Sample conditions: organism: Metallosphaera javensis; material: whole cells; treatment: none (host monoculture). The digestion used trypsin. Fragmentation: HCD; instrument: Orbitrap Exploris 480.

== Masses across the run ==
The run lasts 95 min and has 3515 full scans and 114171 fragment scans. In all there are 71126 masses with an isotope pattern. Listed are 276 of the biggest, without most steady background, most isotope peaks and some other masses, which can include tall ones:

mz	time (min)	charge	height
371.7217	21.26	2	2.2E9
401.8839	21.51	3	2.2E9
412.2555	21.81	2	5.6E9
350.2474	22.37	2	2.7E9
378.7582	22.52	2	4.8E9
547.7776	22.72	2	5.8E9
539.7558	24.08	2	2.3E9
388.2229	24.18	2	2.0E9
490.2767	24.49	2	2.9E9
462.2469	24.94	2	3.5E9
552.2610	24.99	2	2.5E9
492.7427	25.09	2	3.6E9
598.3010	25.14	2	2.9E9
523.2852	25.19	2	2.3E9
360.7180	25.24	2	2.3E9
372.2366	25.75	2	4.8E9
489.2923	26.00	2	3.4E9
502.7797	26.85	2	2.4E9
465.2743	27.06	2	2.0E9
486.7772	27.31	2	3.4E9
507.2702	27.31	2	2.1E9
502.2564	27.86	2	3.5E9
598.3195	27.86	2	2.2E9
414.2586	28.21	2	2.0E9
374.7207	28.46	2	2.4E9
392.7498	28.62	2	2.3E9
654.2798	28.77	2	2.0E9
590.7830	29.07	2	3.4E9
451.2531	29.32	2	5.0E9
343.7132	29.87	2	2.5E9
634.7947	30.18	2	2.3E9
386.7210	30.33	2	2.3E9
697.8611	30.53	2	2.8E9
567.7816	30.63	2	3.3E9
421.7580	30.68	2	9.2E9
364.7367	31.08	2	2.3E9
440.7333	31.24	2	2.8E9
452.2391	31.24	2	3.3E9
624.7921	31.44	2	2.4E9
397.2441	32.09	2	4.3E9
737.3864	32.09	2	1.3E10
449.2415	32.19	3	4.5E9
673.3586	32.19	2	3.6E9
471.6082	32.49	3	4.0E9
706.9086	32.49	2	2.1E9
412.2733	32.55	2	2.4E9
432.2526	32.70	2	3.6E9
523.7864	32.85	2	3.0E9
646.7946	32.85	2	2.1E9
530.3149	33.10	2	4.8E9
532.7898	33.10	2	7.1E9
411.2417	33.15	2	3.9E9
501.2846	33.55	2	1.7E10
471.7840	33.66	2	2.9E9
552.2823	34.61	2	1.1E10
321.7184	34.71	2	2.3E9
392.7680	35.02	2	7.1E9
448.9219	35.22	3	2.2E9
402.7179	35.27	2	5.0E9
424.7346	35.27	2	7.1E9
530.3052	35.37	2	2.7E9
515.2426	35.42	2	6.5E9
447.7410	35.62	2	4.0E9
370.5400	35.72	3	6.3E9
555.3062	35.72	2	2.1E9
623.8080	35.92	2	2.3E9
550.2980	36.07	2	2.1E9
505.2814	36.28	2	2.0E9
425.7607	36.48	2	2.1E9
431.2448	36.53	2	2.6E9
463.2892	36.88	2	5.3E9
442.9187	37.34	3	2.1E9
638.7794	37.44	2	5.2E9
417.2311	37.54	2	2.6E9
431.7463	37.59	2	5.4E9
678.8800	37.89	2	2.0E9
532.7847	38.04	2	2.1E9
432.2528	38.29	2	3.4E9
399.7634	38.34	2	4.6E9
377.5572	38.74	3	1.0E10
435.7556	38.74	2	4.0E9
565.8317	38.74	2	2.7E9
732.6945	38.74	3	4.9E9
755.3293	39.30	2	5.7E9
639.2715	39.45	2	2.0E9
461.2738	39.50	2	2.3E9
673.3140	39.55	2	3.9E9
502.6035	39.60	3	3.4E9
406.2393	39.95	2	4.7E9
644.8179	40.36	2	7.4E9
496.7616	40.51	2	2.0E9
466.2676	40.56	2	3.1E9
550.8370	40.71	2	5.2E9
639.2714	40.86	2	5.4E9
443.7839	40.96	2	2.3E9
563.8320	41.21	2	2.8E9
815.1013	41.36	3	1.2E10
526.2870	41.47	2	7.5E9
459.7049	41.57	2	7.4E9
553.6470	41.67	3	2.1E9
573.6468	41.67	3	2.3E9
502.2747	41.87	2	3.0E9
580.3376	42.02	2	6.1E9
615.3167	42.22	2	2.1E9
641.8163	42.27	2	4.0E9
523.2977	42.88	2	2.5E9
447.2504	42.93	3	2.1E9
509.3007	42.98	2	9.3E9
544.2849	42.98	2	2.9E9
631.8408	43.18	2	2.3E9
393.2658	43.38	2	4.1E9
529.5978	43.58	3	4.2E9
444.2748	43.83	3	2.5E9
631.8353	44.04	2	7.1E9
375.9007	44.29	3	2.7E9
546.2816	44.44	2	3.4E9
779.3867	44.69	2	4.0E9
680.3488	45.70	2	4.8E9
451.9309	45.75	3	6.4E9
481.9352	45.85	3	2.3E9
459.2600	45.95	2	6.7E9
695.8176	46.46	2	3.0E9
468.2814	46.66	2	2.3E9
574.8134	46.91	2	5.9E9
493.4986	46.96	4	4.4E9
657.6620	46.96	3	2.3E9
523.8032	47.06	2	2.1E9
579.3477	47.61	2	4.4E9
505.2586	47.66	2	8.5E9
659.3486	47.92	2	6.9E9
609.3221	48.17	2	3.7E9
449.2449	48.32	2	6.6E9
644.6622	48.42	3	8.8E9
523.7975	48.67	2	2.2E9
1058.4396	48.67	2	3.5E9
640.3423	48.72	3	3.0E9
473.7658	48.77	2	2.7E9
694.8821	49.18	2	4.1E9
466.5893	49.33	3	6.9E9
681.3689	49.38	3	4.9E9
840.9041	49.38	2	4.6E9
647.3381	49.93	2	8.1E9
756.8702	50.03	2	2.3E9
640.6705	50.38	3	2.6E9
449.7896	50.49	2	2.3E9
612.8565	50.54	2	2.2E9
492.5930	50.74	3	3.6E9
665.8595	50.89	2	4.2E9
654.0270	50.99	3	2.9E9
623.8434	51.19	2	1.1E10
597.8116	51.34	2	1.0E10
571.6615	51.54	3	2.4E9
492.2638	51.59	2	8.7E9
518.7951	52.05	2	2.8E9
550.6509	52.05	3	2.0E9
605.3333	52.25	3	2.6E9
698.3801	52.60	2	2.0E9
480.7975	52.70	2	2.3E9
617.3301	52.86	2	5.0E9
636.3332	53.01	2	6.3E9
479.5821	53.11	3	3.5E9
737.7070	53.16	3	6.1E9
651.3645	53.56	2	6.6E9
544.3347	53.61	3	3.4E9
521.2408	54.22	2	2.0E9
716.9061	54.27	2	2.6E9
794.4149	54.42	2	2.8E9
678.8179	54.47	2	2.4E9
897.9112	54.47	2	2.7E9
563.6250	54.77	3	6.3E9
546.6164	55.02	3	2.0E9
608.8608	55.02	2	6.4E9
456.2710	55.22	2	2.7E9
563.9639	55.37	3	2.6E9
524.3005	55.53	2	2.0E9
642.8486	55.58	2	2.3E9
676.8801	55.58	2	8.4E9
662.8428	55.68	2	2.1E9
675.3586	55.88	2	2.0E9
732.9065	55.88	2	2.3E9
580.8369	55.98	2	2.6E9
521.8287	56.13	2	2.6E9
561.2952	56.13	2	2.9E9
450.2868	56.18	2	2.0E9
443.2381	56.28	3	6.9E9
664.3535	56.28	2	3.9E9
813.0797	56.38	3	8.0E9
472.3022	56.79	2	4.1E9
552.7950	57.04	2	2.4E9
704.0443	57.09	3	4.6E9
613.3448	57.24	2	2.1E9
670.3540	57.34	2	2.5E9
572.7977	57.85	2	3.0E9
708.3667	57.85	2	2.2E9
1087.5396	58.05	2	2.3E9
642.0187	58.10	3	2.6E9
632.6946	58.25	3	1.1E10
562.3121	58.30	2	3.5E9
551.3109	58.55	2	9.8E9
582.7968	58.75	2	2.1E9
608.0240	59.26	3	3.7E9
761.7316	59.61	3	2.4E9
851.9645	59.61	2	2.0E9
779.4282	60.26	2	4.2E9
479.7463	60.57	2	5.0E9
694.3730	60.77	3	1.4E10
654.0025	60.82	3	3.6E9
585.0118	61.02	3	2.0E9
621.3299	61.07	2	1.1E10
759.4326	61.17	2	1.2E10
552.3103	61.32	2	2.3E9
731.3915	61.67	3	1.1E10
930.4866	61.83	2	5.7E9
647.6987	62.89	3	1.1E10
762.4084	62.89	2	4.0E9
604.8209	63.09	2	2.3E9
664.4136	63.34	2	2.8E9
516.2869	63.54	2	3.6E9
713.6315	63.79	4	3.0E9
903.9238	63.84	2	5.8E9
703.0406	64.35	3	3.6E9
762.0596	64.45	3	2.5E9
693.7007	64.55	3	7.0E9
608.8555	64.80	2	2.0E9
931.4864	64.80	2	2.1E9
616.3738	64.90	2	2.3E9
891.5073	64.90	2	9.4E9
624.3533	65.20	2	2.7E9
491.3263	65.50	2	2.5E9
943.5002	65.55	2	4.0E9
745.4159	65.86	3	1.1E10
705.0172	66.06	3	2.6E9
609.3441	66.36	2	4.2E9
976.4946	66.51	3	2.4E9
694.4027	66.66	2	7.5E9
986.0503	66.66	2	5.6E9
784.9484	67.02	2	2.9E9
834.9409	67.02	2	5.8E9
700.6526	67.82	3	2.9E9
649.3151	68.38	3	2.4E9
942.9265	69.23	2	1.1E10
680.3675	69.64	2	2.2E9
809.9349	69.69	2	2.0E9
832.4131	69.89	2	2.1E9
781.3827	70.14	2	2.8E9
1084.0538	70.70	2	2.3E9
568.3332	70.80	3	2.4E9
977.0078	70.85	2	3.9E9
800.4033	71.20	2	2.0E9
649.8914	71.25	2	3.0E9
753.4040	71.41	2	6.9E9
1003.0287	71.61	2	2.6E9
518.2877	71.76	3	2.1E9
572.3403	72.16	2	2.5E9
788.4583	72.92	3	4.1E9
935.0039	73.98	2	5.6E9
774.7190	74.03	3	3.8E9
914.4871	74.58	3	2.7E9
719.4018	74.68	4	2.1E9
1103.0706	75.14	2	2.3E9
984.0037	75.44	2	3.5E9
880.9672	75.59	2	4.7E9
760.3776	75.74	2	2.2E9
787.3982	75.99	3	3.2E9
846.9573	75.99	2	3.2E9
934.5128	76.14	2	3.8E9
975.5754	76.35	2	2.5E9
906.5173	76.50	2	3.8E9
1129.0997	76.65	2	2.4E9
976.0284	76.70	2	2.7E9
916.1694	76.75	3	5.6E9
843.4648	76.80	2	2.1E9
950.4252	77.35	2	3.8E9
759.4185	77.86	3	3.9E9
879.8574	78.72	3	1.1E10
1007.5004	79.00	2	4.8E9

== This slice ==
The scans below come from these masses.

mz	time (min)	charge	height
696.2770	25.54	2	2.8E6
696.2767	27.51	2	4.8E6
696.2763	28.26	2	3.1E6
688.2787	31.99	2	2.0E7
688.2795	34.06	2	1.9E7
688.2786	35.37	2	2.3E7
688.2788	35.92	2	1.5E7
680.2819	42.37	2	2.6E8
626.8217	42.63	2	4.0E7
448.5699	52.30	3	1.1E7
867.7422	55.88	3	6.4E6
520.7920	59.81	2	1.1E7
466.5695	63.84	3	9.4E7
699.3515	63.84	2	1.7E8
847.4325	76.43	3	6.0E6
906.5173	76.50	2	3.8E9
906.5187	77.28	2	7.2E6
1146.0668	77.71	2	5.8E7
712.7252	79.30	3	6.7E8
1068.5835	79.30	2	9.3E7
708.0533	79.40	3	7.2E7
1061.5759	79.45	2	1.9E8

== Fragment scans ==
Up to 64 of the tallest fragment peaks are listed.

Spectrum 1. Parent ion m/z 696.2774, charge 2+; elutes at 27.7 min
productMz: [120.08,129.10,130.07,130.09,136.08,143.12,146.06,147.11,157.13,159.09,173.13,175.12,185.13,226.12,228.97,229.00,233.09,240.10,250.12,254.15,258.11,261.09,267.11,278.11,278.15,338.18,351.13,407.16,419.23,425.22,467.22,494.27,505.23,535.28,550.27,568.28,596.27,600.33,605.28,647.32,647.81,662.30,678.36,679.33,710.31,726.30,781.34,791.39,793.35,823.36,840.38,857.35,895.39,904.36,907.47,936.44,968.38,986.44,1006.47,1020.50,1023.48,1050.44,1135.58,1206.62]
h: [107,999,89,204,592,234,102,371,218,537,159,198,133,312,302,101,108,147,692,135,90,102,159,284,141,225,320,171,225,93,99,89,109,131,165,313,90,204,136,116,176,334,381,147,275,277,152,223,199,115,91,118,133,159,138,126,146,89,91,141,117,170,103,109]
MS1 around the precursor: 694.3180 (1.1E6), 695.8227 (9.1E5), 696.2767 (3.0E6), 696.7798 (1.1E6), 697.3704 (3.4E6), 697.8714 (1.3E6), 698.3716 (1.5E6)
Identified fragments: 129.10 = y1-H2O | 130.09 = y1-NH3 | 136.08 = immonium Y | 147.11 = y1 | 250.12 = a2 | 261.09 = b2-NH3 | 278.11 = b2 | 278.15 = y2 | 407.16 = b3 | 968.38 = y8-NH3 | 1050.44 = y9-CH4SO
Sequence: NYEQM[+15.9949]GPM[+15.9949]MMK 0.40; or NYEQMGPM[+15.9949]M[+15.9949]MK 0.30; or NYEQM[+15.9949]GPMM[+15.9949]MK 0.25

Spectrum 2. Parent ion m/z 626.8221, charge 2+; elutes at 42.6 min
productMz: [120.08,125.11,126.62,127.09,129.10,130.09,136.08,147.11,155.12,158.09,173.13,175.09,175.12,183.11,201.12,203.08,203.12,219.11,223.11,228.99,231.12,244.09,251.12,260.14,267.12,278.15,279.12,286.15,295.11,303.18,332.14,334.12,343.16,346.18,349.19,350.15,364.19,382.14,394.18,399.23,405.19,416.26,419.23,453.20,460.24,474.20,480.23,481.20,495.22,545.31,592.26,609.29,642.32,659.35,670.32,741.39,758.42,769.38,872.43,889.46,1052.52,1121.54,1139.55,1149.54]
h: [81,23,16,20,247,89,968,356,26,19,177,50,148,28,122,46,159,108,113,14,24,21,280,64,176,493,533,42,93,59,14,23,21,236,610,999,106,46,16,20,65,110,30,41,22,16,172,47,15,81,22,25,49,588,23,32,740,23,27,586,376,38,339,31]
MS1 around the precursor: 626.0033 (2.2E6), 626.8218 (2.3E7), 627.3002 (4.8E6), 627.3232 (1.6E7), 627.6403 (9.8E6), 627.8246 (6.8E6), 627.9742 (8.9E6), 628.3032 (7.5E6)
Identified fragments: 136.08 = immonium Y | 158.09 = y1-NH3 | 173.13 = a2 | 175.12 = y1 | 183.11 = b2-H2O | 201.12 = b2 | 231.12 = int MV | 244.09 = int NE | 267.12 = int YM-CO | 286.15 = y2-NH3 | 295.11 = int YM | 303.18 = y2 | 343.16 = int VNE | 346.18 = b3-H2O | 364.19 = b3 | 382.14 = int SYM | 394.18 = int YMV | 399.23 = y3-NH3 | 416.26 = y3 | 495.22 = b4 | 545.31 = y4 | 642.32 = y5-NH3 | 659.35 = y5 | 741.39 = y6-NH3 | 758.42 = y6 | 872.43 = y7-NH3 | 889.46 = y7 | 1052.52 = y8 | 1121.54 = y9-H2O | 1139.55 = y9
Sequence: LSYMVNELQR 0.99

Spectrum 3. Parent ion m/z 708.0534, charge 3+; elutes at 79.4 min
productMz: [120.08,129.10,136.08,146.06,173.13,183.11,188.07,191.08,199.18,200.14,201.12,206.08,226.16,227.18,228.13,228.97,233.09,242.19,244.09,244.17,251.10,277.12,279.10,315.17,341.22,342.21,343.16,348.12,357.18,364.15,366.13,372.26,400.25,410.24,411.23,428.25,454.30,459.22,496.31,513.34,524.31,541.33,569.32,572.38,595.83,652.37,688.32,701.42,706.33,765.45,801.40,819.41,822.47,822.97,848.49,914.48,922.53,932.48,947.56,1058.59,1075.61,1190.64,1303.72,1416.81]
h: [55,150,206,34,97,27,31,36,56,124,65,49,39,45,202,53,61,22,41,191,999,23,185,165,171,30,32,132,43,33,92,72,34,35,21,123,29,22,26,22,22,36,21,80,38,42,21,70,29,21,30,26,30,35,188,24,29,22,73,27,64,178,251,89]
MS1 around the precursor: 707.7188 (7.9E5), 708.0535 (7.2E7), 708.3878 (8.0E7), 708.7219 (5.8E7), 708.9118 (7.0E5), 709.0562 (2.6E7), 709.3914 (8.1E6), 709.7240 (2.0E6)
Identified fragments: 120.08 = immonium F | 129.10 = y1-H2O | 136.08 = immonium Y | 173.13 = int SL-CO | 183.11 = int SL-H2O | 199.18 = int LI-CO | 200.14 = int LN-CO | 201.12 = int SL | 226.16 = y2-H2O | 227.18 = int LI | 228.13 = int LN | 242.19 = int LK | 244.09 = int DQ | 244.17 = y2 | 251.10 = a2 | 277.12 = int FE | 279.10 = b2 | 315.17 = int SLN | 341.22 = int LNL | 343.16 = int DQV | 348.12 = b3-H2O | 357.18 = int LDQ | 366.13 = b3 | 372.26 = y3 | 428.25 = int SLNL | 454.30 = int LNLI | 572.38 = y5 | 595.83 = y10^2 | 652.37 = y11^2 | 701.42 = y6 | 706.33 = b6 | 765.45 = y13^2 | 822.47 = y14^2 | 822.97 = y14^2 M+1 | 848.49 = y7 | 922.53 = y16^2 | 947.56 = y8 | 1058.59 = y9-NH3 | 1075.61 = y9 | 1190.64 = y10 | 1303.72 = y11 | 1416.81 = y12
Sequence: DYSLNLILDQVFESLKPK 0.99

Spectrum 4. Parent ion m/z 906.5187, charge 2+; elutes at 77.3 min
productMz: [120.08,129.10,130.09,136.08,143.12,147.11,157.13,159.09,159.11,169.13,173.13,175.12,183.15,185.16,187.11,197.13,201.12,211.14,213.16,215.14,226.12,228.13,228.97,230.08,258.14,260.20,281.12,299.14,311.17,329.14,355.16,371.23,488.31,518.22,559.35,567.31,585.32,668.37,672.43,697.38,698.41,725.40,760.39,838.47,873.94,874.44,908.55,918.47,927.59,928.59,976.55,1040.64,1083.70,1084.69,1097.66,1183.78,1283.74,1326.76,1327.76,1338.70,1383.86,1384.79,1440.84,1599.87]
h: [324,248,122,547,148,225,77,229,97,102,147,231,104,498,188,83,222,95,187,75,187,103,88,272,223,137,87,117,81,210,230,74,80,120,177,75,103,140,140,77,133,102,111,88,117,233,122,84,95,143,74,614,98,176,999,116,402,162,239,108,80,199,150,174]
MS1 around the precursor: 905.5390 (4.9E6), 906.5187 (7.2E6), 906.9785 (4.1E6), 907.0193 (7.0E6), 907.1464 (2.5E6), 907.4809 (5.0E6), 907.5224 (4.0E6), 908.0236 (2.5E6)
Identified fragments: 129.10 = y1-H2O | 130.09 = y1-NH3 | 147.11 = y1 | 159.09 = immonium W | 185.16 = a2 | 213.16 = b2 | 228.13 = int IGG | 260.20 = y2 | 488.31 = y4 | 559.35 = y5 | 672.43 = y6 | 1040.64 = y10 | 1097.66 = y11 | 1283.74 = y12 | 1384.79 = y13 | 1599.87 = y16
Sequence: VIGGTTWGPGTIIADIIK 0.99

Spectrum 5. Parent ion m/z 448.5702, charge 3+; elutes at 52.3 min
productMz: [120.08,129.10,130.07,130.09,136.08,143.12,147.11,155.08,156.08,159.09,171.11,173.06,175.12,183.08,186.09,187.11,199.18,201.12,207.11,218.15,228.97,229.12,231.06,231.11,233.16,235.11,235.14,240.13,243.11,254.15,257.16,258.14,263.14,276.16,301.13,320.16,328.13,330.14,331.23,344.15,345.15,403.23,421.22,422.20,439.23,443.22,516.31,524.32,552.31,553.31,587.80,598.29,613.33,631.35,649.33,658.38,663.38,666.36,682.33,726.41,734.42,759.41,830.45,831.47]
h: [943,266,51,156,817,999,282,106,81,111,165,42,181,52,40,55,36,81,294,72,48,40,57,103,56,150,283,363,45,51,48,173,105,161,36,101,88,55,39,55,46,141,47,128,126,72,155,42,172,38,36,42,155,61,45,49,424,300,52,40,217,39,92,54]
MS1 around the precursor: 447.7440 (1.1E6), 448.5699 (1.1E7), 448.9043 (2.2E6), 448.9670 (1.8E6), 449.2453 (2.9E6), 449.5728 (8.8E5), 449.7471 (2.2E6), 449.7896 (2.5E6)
Identified fragments: 129.10 = y1-H2O | 130.09 = y1-NH3 | 136.08 = immonium Y | 143.12 = a2 | 147.11 = y1 | 171.11 = b2 | 201.12 = y2-NH3 | 218.15 = y2 | 258.14 = a3 | 331.23 = y3 | 344.15 = int DEV | 631.35 = y5 | 759.41 = y6 | 830.45 = y7
Sequence: GIDEVAQHYLAK 0.99
Probable second peptide in the scan: YAFLLDR, charge 2, m/z 449.24; its peaks: 175.12 = y1 | 235.11 = b2 | 403.23 = y3 | 516.31 = y4 | 663.38 = y5 | 734.42 = y6

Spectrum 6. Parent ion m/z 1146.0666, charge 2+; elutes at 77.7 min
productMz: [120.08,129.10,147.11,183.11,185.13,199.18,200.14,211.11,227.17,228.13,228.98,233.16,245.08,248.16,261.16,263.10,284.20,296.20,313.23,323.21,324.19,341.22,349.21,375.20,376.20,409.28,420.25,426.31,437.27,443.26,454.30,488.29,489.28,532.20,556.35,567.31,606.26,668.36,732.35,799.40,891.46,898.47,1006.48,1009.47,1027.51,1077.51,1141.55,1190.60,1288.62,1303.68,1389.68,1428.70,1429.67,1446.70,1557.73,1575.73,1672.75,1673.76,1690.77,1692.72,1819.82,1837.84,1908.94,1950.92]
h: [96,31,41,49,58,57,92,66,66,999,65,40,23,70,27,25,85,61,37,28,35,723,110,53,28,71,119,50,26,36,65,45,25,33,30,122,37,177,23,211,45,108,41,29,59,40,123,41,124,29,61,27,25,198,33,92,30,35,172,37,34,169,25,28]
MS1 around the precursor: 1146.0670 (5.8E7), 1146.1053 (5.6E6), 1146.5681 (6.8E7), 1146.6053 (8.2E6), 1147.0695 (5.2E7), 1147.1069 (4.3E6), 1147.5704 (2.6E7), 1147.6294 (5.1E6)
Identified fragments: 120.08 = immonium F | 129.10 = y1-H2O | 147.11 = y1 | 199.18 = int LL-CO | 200.14 = a2 | 211.11 = b2-NH3 | 227.17 = int LL | 228.13 = b2 | 233.16 = int LF-CO | 245.08 = int DE | 248.16 = y2 | 261.16 = int LF | 263.10 = int FD | 313.23 = a3 | 323.21 = b3-H2O | 324.19 = b3-NH3 | 341.22 = b3 | 349.21 = y3 | 420.25 = y4 | 426.31 = a4 | 437.27 = b4-NH3 | 454.30 = b4 | 488.29 = int NLLF | 567.31 = y5 | 668.36 = y6 | 799.40 = y7 | 898.47 = y8 | 1027.51 = y9 | 1141.55 = y10 | 1288.62 = y11 | 1389.68 = y12 | 1429.67 = y13-NH3 | 1446.70 = y13 | 1557.73 = y14-H2O | 1575.73 = y14 | 1672.75 = y15-H2O | 1673.76 = y15-H2O M+1 | 1690.77 = y15 | 1819.82 = y16-H2O | 1837.84 = y16 | 1950.92 = y17
Sequence: LNLLFDEGTFNEVMTFATTK 0.99

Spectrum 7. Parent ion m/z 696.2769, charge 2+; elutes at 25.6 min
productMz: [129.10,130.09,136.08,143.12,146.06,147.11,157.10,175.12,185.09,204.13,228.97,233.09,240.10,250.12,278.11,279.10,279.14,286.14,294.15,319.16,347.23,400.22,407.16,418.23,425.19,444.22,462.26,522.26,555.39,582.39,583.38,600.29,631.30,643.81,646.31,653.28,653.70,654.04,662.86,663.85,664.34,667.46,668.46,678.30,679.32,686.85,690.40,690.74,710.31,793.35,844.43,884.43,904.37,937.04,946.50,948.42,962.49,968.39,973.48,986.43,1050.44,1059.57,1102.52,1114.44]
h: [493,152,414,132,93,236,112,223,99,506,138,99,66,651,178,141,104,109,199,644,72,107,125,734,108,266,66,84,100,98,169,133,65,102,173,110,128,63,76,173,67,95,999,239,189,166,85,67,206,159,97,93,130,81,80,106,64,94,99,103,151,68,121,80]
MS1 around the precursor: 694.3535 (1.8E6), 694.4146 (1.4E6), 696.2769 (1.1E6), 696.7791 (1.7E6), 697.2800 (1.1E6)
Identified fragments: 129.10 = y1-H2O | 130.09 = y1-NH3 | 136.08 = immonium Y | 147.11 = y1 | 250.12 = a2 | 278.11 = b2 | 294.15 = y2 | 407.16 = b3 | 425.19 = y3 | 646.31 = y6-CH4SO | 653.28 = y5 | 710.31 = y6 | 793.35 = y7-CH4SO | 1050.44 = y9-CH4SO | 1114.44 = y9
Sequence: NYEQM[+15.9949]GPMMM[+15.9949]K 0.95

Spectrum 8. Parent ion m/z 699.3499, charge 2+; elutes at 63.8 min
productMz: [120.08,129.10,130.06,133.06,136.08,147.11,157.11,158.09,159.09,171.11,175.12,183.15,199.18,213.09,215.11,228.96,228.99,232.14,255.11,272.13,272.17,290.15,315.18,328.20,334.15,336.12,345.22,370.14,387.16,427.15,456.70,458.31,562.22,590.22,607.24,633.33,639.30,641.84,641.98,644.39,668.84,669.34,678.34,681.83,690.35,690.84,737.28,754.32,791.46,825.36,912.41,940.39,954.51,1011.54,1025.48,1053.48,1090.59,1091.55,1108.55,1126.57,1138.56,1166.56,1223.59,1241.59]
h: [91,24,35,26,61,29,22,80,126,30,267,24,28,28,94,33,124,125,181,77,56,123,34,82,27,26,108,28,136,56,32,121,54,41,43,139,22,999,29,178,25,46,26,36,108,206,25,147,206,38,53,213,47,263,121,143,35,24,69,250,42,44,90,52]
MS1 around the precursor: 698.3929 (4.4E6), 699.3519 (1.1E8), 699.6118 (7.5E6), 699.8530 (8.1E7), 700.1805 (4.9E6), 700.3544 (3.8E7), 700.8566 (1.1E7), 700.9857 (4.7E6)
Identified fragments: 120.08 = immonium F | 136.08 = immonium Y | 157.11 = y1-H2O | 158.09 = y1-NH3 | 159.09 = immonium W | 171.11 = int LG | 175.12 = y1 | 215.11 = y2-NH3 | 232.14 = y2 | 255.11 = b2-NH3 | 272.13 = b2 | 328.20 = y3-NH3 | 334.15 = int FW | 336.12 = int DGY | 345.22 = y3 | 370.14 = b3-NH3 | 387.16 = b3 | 427.15 = b4-NH3 | 458.31 = y4 | 590.22 = b5-NH3 | 607.24 = b5 | 633.33 = y10-NH3^2 | 641.84 = y10^2 | 644.39 = y5 | 690.35 = precursor-H2O^2 | 690.84 = precursor-NH3^2 | 737.28 = b6-NH3 | 754.32 = b6 | 791.46 = y6 | 940.39 = b7 | 954.51 = y7 | 1011.54 = y8 | 1025.48 = a8 | 1053.48 = b8 | 1108.55 = y9-H2O | 1126.57 = y9 | 1166.56 = b9 | 1223.59 = b10
Sequence: DRDGYFWILGR 0.99

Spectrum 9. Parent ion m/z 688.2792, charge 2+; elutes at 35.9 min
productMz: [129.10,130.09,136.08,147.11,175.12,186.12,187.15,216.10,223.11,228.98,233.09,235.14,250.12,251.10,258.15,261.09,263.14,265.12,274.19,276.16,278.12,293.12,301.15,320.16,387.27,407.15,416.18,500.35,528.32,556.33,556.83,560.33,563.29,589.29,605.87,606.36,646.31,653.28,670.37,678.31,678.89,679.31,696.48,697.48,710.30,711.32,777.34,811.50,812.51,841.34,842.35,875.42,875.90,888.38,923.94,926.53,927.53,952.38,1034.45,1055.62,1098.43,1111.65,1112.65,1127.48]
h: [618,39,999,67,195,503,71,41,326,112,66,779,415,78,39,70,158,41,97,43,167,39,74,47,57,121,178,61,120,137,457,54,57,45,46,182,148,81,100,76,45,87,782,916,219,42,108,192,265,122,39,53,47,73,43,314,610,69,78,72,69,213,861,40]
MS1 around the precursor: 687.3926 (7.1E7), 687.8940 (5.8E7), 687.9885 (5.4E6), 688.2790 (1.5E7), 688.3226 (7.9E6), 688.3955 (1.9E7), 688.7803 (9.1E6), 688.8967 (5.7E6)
Identified fragments: 129.10 = y1-H2O | 130.09 = y1-NH3 | 136.08 = immonium Y | 147.11 = y1 | 250.12 = a2 | 261.09 = b2-NH3 | 278.12 = b2 | 407.15 = b3 | 646.31 = y6-CH4SO | 653.28 = y5 | 710.30 = y6 | 777.34 = y7-CH4SO | 841.34 = y7 | 952.38 = y8-NH3 | 1034.45 = y9-CH4SO | 1098.43 = y9
Sequence: NYEQMGPMMM[+15.9949]K 0.35; or NYEQMGPMM[+15.9949]MK 0.30; or NYEQMGPM[+15.9949]MMK 0.30
Probable second peptide in the scan: YVGKDDPVLIVR, charge 2, m/z 687.39; its peaks: 175.12 = y1 | 263.14 = b2 | 274.19 = y2 | 320.16 = b3 | 500.35 = y4 | 563.29 = b5 | 696.48 = y6 | 811.50 = y7 | 926.53 = y8 | 1111.65 = y10

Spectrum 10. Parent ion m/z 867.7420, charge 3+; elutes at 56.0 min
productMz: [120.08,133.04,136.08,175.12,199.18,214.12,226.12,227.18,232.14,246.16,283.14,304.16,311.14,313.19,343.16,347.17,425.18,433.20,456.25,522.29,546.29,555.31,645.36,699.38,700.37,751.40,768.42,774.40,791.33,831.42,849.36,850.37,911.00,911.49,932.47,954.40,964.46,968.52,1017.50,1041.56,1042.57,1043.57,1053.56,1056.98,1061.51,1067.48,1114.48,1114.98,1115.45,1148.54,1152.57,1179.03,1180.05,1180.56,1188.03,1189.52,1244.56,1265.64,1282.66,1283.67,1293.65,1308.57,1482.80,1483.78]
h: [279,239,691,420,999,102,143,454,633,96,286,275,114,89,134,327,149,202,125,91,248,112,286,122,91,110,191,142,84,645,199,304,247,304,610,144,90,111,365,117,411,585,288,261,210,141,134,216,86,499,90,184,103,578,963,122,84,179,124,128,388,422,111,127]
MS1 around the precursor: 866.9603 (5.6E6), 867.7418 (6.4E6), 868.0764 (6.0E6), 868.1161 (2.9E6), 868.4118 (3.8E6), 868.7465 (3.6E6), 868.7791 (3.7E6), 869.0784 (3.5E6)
Identified fragments: 120.08 = immonium F | 133.04 = immonium C(cam) | 136.08 = immonium Y | 175.12 = y1 | 199.18 = a2 | 227.18 = b2 | 304.16 = y2 | 433.20 = y3 | 546.29 = y4 | 645.36 = y5 | 774.40 = y6 | 932.47 = y8 | 1017.50 = b9 | 1056.98 = y18^2 | 1061.51 = y9 | 1148.54 = y10 | 1152.57 = a10 | 1179.03 = y20-H2O^2 | 1180.56 = b10 | 1188.03 = y20^2 | 1244.56 = y21^2 | 1265.64 = a11 | 1293.65 = b11 | 1308.57 = y11
Sequence: IIFDADRGEYIC[+57.0215]SETGEVIEER 0.99

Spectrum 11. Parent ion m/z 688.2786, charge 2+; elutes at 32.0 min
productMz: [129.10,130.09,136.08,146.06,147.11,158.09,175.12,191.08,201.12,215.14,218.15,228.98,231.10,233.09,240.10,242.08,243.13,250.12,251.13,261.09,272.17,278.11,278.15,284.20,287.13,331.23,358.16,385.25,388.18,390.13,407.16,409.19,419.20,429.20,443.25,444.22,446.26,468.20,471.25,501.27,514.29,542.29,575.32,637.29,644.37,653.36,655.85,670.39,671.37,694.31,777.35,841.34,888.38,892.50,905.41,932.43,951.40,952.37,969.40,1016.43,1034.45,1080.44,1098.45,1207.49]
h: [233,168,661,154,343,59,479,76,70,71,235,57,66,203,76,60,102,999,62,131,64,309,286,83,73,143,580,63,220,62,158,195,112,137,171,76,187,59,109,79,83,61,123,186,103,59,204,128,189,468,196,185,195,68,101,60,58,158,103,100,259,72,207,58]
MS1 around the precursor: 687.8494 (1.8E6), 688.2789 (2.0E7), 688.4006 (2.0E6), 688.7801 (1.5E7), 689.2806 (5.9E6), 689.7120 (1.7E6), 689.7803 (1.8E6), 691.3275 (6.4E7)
Against scan 7, this peptide measures about 16.00 Da lighter. Recurring here: scan 7's b2, b3 and y1. Shifted by that mass: scan 7's y2 to 278.15, y3 to 409.19, y5 to 637.29, y6 to 694.31, y9 to 1098.45.
Identified fragments: 129.10 = y1-H2O | 130.09 = y1-NH3 | 136.08 = immonium Y | 147.11 = y1 | 250.12 = a2 | 261.09 = b2-NH3 | 278.11 = b2 | 278.15 = y2 | 390.13 = b3-NH3 | 407.16 = b3 | 409.19 = y3 | 637.29 = y5 | 694.31 = y6 | 777.35 = y7-CH4SO | 841.34 = y7 | 905.41 = y8-CH4SO | 952.37 = y8-NH3 | 969.40 = y8 | 1034.45 = y9-CH4SO | 1080.44 = y9-H2O | 1098.45 = y9
Sequence: NYEQM[+15.9949]GPMMMK 0.99

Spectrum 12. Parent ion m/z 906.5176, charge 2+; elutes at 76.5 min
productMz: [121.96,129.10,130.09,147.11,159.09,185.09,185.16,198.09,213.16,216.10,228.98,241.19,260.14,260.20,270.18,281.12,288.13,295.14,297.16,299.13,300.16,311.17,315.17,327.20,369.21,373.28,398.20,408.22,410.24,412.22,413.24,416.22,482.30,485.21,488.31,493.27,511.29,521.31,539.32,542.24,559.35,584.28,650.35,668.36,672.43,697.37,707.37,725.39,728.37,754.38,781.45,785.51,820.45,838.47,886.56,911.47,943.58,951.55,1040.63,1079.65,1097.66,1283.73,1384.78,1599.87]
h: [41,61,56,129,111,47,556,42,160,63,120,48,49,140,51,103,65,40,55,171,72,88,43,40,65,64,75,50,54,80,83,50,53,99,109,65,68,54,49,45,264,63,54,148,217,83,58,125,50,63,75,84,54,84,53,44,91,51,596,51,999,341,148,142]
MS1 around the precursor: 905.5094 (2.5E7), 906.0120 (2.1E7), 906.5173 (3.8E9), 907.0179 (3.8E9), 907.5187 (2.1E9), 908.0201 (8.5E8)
Same precursor as scan 4. The peaks in common include scan 4's y4, y5, y6, y10, y11, y12, y13 and y16.
Identified fragments: 129.10 = y1-H2O | 130.09 = y1-NH3 | 147.11 = y1 | 159.09 = immonium W | 185.16 = a2 | 198.09 = int GGT-H2O | 213.16 = b2 | 216.10 = int GGT | 260.14 = int TW-CO | 260.20 = y2 | 270.18 = b3 | 288.13 = int TW | 300.16 = int IAD | 327.20 = b4 | 369.21 = int PGTI | 373.28 = y3 | 410.24 = b5-H2O | 413.24 = int IIAD | 482.30 = int PGTII | 488.31 = y4 | 511.29 = b6-H2O | 559.35 = y5 | 672.43 = y6 | 697.37 = b7-H2O | 754.38 = b8-H2O | 785.51 = y7 | 886.56 = y8 | 943.58 = y9 | 1040.63 = y10 | 1079.65 = y11-H2O | 1097.66 = y11 | 1283.73 = y12 | 1384.78 = y13 | 1599.87 = y16
Sequence: VIGGTTWGPGTIIADIIK 0.99

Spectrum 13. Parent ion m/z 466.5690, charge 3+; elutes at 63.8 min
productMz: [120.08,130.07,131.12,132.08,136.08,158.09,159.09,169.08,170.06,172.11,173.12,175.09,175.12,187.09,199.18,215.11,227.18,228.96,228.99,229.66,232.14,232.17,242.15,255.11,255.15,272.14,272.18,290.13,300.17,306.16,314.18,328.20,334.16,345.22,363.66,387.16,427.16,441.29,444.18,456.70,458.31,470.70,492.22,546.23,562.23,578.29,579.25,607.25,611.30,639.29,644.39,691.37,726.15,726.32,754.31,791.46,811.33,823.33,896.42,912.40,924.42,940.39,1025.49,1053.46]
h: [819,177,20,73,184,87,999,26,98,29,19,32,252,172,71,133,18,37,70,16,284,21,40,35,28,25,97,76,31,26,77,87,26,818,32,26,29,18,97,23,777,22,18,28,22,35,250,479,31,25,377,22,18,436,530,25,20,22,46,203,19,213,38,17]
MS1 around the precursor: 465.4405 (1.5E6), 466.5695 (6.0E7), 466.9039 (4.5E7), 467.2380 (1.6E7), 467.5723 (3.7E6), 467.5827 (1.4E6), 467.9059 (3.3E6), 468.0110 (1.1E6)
The same neutral mass as scan 8, in a different charge state and at about the same time. Shared peaks include that scan's b6, b7, y1, y2, y3, y4, y5 and y6.
Identified fragments: 120.08 = immonium F | 136.08 = immonium Y | 158.09 = y1-NH3 | 159.09 = immonium W | 173.12 = y3^2 | 175.12 = y1 | 199.18 = int IL-CO | 215.11 = y2-NH3 | 227.18 = int IL | 229.66 = y4^2 | 232.14 = y2 | 255.11 = b2-NH3 | 272.14 = b2 | 272.18 = int WI-CO | 300.17 = int WI | 306.16 = int FW-CO | 314.18 = y5-NH3^2 | 328.20 = y3-NH3 | 334.16 = int FW | 345.22 = y3 | 387.16 = b3 | 427.16 = b4-NH3 | 441.29 = y4-NH3 | 444.18 = b4 | 458.31 = y4 | 470.70 = b7^2 | 492.22 = int RDGY | 579.25 = a5 | 607.25 = b5 | 644.39 = y5 | 726.32 = a6 | 754.31 = b6 | 791.46 = y6 | 912.40 = a7 | 940.39 = b7
Sequence: DRDGYFWILGR 0.99

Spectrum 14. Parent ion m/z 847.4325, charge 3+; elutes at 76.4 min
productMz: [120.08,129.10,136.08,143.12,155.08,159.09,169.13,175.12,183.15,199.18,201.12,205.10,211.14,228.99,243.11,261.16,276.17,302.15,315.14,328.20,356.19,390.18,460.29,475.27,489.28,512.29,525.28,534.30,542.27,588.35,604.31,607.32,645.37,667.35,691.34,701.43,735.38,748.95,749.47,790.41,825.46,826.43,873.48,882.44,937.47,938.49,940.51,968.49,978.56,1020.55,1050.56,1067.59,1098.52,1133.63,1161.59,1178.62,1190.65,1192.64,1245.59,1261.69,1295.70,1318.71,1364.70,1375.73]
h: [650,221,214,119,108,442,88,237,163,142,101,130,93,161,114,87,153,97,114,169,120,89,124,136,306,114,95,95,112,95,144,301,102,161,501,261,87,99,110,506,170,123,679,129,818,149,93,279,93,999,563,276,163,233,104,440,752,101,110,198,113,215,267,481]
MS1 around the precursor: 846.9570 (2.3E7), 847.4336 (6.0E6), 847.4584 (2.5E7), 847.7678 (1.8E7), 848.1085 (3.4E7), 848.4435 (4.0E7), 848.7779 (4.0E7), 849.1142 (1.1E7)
Identified fragments: 120.08 = b2-NH3^2 | 175.12 = y1 | 534.30 = b9^2 | 607.32 = y5 | 735.38 = y6 | 825.46 = b7 | 882.44 = y7 | 1050.56 = b9-NH3 | 1067.59 = b9 | 1098.52 = y9 | 1245.59 = y10 | 1295.70 = b11
Sequence: RVPMVVE[+14.0157]LEVEFSEFQPFTSR 0.20; or R[+14.0157]VPMVVELEVEFSEFQPFTSR 0.15; or anything else 0.65

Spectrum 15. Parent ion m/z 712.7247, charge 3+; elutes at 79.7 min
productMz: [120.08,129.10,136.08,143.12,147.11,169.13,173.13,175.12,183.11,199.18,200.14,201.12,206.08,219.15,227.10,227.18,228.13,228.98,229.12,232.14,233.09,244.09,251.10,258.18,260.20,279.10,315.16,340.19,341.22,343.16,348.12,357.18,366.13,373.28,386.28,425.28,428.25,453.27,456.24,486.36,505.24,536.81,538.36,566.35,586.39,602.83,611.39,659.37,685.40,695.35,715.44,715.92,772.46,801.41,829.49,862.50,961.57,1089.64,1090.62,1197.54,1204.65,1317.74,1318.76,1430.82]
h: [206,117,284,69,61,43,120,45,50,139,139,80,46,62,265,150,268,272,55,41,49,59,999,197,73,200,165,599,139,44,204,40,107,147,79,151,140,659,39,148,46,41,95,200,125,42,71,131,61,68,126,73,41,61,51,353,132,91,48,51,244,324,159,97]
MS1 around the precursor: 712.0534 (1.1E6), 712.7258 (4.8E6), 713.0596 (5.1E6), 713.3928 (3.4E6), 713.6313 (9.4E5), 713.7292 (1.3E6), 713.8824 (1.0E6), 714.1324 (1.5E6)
Identified fragments: 120.08 = immonium F | 129.10 = y1-H2O | 136.08 = immonium Y | 147.11 = y1 | 173.13 = int SL-CO | 183.11 = int SL-H2O | 199.18 = int LI-CO | 200.14 = int LN-CO | 201.12 = int SL | 227.18 = int LI | 228.13 = int LN | 229.12 = int LD | 244.09 = int DQ | 251.10 = a2 | 279.10 = b2 | 315.16 = int SLN | 343.16 = int DQV | 348.12 = b3-H2O | 357.18 = int LDQ | 366.13 = b3 | 386.28 = y3 | 428.25 = int SLNL | 456.24 = int LDQV | 536.81 = y9-NH3^2 | 586.39 = y5 | 602.83 = y10^2 | 659.37 = y11^2 | 715.44 = y6 | 715.92 = y12^2 | 772.46 = y13^2 | 801.41 = b7-H2O | 829.49 = y14^2 | 862.50 = y7 | 961.57 = y8 | 1089.64 = y9 | 1204.65 = y10 | 1317.74 = y11 | 1430.82 = y12
Sequence: DYSLNLILDQVFESLK[+14.0157]PK 0.25; or DYSLNLILDQVFESLKPK[+14.0157] 0.25; or anything else 0.50

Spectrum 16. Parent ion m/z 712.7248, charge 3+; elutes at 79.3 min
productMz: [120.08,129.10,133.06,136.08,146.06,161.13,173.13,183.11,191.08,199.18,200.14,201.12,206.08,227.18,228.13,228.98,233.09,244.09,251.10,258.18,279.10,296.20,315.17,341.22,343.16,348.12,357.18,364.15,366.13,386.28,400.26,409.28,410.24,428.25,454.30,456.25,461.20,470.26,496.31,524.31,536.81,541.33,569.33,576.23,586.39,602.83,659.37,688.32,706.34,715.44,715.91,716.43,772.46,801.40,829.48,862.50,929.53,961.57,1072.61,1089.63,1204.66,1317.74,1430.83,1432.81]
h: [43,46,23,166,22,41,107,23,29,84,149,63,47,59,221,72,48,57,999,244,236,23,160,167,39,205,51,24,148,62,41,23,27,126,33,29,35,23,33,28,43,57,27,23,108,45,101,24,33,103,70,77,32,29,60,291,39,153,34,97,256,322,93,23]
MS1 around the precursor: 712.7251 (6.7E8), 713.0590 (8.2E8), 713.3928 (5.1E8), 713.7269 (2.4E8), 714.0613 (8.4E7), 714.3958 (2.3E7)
Identified fragments: -
Sequence: no peptide assigned

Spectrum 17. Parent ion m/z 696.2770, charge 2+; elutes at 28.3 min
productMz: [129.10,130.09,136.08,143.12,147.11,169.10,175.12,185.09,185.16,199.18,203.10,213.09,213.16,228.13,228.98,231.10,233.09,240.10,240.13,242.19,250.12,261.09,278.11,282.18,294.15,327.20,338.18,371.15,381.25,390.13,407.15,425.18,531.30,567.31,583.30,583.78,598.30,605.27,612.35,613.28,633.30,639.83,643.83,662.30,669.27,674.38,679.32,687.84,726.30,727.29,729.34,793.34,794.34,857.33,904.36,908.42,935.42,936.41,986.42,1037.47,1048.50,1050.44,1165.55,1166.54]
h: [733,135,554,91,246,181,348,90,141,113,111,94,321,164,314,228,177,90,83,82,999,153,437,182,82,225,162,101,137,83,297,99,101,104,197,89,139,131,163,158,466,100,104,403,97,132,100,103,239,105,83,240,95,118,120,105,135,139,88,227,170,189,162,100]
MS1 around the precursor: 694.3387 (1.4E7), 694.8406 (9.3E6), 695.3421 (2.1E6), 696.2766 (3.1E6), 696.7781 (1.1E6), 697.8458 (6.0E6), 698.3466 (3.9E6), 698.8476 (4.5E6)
Same precursor as scan 7, but 3 min later. A modification may sit on another residue here, which would move the fragments between the two sites. The peaks in common include that scan's b2, b3, y1, y2 and y3.
Identified fragments: 129.10 = y1-H2O | 130.09 = y1-NH3 | 136.08 = immonium Y | 147.11 = y1 | 250.12 = a2 | 261.09 = b2-NH3 | 278.11 = b2 | 294.15 = y2 | 390.13 = b3-NH3 | 407.15 = b3 | 425.18 = y3 | 605.27 = y5-CH4SO | 662.30 = y6-CH4SO | 669.27 = y5 | 726.30 = y6 | 857.33 = y7 | 1050.44 = y9-CH4SO
Sequence: NYEQMGPM[+15.9949]MM[+15.9949]K 0.85; or NYEQMGPMM[+15.9949]M[+15.9949]K 0.05

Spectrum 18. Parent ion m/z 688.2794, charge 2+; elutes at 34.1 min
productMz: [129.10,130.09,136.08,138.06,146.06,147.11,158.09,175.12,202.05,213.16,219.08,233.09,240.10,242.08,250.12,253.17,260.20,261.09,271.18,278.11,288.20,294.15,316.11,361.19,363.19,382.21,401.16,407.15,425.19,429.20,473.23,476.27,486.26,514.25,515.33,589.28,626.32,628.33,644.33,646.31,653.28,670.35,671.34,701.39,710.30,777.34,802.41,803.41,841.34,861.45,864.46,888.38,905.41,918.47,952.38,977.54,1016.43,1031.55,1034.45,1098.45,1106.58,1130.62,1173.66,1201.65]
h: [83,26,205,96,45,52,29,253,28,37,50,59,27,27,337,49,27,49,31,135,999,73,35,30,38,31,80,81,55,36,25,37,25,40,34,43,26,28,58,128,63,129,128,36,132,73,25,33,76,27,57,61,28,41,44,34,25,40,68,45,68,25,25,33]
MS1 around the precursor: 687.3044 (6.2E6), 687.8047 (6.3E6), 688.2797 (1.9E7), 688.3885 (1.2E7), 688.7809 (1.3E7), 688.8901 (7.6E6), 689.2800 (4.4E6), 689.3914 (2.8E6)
The same precursor as scan 11, but 2 min later. A modification may sit on another residue here, which would move the fragments between the two sites. The peaks in common include scan 11's b2, b3, y1, y7 and y9.
Identified fragments: 129.10 = y1-H2O | 130.09 = y1-NH3 | 136.08 = immonium Y | 147.11 = y1 | 250.12 = a2 | 261.09 = b2-NH3 | 278.11 = b2 | 294.15 = y2 | 361.19 = y3-CH4SO | 407.15 = b3 | 425.19 = y3 | 589.28 = y5-CH4SO | 646.31 = y6-CH4SO | 653.28 = y5 | 710.30 = y6 | 777.34 = y7-CH4SO | 841.34 = y7 | 905.41 = y8-CH4SO | 952.38 = y8-NH3 | 1034.45 = y9-CH4SO | 1098.45 = y9
Sequence: NYEQMGPMMM[+15.9949]K 0.95
Probable second peptide in the scan: LREIYGEGIVAR, charge 2, m/z 688.39; its peaks: 175.12 = y1 | 515.33 = y5 | 701.39 = y7 | 861.45 = b7 | 864.46 = y8 | 918.47 = b8 | 977.54 = y9 | 1031.55 = b9 | 1106.58 = y10 | 1130.62 = b10 | 1201.65 = b11

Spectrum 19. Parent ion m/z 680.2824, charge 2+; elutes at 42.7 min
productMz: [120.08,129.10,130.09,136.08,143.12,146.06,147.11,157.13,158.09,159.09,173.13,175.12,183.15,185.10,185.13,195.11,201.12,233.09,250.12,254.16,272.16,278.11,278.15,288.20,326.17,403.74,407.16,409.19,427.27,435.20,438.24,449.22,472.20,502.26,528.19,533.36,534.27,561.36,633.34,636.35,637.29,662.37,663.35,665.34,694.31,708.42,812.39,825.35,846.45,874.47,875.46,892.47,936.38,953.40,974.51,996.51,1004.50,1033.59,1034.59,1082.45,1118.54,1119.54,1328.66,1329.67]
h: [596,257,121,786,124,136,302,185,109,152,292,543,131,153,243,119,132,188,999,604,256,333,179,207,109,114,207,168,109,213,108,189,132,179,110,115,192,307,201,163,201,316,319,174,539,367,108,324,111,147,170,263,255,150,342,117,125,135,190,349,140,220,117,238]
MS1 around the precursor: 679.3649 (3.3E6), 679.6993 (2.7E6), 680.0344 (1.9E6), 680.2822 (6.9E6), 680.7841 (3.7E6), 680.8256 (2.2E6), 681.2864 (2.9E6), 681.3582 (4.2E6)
Against scan 11, this peptide measures about 15.99 Da lighter. Shared peaks include scan 11's b2, b3, y1, y2, y3, y5 and y6. Moved by the same mass: scan 11's y7 to 825.35, y8 to 953.40, y9 to 1082.45.
Identified fragments: 129.10 = y1-H2O | 130.09 = y1-NH3 | 136.08 = immonium Y | 147.11 = y1 | 250.12 = a2 | 278.11 = b2 | 278.15 = y2 | 407.16 = b3 | 409.19 = y3 | 637.29 = y5 | 694.31 = y6 | 825.35 = y7 | 936.38 = y8-NH3 | 953.40 = y8 | 1082.45 = y9
Sequence: NYEQMGPMMMK 0.99

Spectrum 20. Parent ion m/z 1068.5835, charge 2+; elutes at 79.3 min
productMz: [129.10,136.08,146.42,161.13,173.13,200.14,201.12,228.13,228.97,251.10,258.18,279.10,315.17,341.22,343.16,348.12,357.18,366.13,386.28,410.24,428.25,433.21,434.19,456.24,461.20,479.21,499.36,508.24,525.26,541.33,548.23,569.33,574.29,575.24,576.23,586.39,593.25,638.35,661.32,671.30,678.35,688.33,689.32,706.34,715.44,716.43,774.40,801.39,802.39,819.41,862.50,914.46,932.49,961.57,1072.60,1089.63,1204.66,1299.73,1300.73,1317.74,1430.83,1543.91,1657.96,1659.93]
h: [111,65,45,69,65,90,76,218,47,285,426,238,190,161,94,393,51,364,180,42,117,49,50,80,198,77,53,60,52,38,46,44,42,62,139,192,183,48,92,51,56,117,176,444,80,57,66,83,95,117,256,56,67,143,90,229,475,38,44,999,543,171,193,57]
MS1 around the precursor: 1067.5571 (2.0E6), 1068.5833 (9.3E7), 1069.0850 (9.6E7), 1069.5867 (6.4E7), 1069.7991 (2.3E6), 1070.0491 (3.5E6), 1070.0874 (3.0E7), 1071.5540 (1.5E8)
Identified fragments: -
Sequence: no confident match

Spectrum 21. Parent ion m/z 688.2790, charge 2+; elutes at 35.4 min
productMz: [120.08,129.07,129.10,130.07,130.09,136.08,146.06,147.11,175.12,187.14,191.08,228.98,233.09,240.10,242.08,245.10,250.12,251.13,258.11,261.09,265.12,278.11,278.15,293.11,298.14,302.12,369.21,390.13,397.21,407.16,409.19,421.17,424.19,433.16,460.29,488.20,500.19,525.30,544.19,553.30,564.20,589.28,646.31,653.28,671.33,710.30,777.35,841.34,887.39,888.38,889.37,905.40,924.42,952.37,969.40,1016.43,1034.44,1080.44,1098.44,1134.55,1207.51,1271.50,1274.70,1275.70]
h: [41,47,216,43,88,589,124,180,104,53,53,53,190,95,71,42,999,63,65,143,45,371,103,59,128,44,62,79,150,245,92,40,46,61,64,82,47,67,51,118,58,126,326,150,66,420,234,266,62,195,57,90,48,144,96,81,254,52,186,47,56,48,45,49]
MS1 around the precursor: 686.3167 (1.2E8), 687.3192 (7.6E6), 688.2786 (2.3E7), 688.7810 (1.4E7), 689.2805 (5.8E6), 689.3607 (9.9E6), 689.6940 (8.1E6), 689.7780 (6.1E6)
The same precursor as scan 11, but 3 min later. A modification may sit on another residue here, which would move the fragments between the two sites. Shared peaks include scan 11's b2, b3, y1, y2, y3, y7, y8 and y9.
Identified fragments: 129.10 = y1-H2O | 130.09 = y1-NH3 | 136.08 = immonium Y | 147.11 = y1 | 240.10 = int EQ-H2O | 245.10 = int PM[+15.9949] | 250.12 = a2 | 258.11 = int EQ | 261.09 = b2-NH3 | 265.12 = int YE-CO | 278.11 = b2 | 278.15 = y2 | 293.11 = int YE | 302.12 = int GPM[+15.9949] | 390.13 = b3-NH3 | 407.16 = b3 | 409.19 = y3 | 421.17 = y7^2 | 433.16 = int MGPM[+15.9949] | 589.28 = y5-CH4SO | 646.31 = y6-CH4SO | 653.28 = y5 | 710.30 = y6 | 777.35 = y7-CH4SO | 841.34 = y7 | 905.40 = y8-CH4SO | 952.37 = y8-NH3 | 969.40 = y8 | 1034.44 = y9-CH4SO | 1080.44 = y9-H2O | 1098.44 = y9
Sequence: NYEQMGPM[+15.9949]MMK 0.90; or NYEQMGPMM[+15.9949]MK 0.05

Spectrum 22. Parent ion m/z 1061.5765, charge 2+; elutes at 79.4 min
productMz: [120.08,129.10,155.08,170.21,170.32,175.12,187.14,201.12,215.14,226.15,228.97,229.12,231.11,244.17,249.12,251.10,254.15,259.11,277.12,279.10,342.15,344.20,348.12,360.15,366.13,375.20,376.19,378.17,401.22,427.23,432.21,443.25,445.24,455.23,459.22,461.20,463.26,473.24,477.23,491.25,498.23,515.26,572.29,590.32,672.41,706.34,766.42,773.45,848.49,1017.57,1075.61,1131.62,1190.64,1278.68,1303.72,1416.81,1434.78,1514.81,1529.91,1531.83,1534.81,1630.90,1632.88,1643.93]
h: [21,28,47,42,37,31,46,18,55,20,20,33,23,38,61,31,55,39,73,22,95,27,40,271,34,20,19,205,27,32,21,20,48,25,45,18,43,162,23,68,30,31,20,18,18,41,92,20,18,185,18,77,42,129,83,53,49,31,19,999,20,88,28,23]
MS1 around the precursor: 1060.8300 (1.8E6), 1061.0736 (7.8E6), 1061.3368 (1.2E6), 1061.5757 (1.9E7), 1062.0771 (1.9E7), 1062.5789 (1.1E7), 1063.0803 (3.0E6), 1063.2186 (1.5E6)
The same neutral mass as scan 3, at another charge and at about the same time. Recurring here: that scan's b3, b6, y2, y7, y9, y10, y11 and y12.
Identified fragments: 120.08 = immonium F | 129.10 = y1-H2O | 226.15 = y2-H2O | 244.17 = y2 | 251.10 = a2 | 279.10 = b2 | 348.12 = b3-H2O | 366.13 = b3 | 461.20 = b4-H2O | 706.34 = b6 | 848.49 = y7 | 1075.61 = y9 | 1190.64 = y10 | 1303.72 = y11 | 1416.81 = y12 | 1643.93 = y14
Sequence: DYSLNLILDQVFESLKPK 0.90

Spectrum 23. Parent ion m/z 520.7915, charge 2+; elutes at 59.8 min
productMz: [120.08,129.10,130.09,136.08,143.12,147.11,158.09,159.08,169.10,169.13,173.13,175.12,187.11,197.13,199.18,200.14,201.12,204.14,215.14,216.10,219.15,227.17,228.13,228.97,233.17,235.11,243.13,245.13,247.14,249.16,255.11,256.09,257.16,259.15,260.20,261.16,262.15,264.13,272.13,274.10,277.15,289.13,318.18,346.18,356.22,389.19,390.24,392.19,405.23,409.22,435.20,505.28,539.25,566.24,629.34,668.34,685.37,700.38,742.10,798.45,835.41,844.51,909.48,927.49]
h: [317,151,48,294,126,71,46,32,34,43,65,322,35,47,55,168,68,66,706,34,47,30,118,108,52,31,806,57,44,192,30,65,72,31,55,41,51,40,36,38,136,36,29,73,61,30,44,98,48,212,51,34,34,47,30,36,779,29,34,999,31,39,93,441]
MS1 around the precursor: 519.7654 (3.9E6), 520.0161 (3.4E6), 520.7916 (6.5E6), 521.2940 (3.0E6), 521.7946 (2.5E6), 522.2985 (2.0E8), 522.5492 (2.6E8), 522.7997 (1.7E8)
Identified fragments: 120.08 = immonium F | 136.08 = immonium Y | 158.09 = y1-NH3 | 175.12 = y1 | 215.14 = a2 | 233.17 = int LF-CO | 235.11 = int FS | 243.13 = b2 | 245.13 = y2-NH3 | 249.16 = int IY-CO | 261.16 = int LF | 262.15 = y2 | 277.15 = int IY | 356.22 = b3 | 392.19 = y3-NH3 | 409.22 = y3 | 505.28 = y4-NH3 | 668.34 = y5-NH3 | 685.37 = y5 | 798.45 = y6 | 909.48 = y7-H2O | 927.49 = y7
Sequence: IEIYLFSR 0.95

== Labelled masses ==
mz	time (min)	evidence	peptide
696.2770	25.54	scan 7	NYEQM[+15.9949]GPMMM[+15.9949]K
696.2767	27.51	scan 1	NYEQM[+15.9949]GPM[+15.9949]MMK (site uncertain)
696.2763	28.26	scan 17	NYEQMGPM[+15.9949]MM[+15.9949]K (site uncertain)
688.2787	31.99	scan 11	NYEQM[+15.9949]GPMMMK
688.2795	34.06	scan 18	NYEQMGPMMM[+15.9949]K
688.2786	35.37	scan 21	NYEQMGPM[+15.9949]MMK (site uncertain)
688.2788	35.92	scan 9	NYEQMGPMMM[+15.9949]K (site uncertain)
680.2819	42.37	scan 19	NYEQMGPMMMK
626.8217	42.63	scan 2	LSYMVNELQR
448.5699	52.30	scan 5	GIDEVAQHYLAK
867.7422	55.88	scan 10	IIFDADRGEYIC[+57.0215]SETGEVIEER
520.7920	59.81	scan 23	IEIYLFSR
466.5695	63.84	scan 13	DRDGYFWILGR
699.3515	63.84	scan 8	DRDGYFWILGR
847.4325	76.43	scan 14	RVPMVVE[+14.0157]LEVEFSEFQPFTSR (only a guess)
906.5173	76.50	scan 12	VIGGTTWGPGTIIADIIK
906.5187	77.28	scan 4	VIGGTTWGPGTIIADIIK
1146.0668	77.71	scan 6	LNLLFDEGTFNEVMTFATTK
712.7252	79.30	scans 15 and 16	DYSLNLILDQVFESLK[+14.0157]PK (only a guess)
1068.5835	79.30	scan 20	unassigned
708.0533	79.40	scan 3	DYSLNLILDQVFESLKPK
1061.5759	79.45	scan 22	DYSLNLILDQVFESLKPK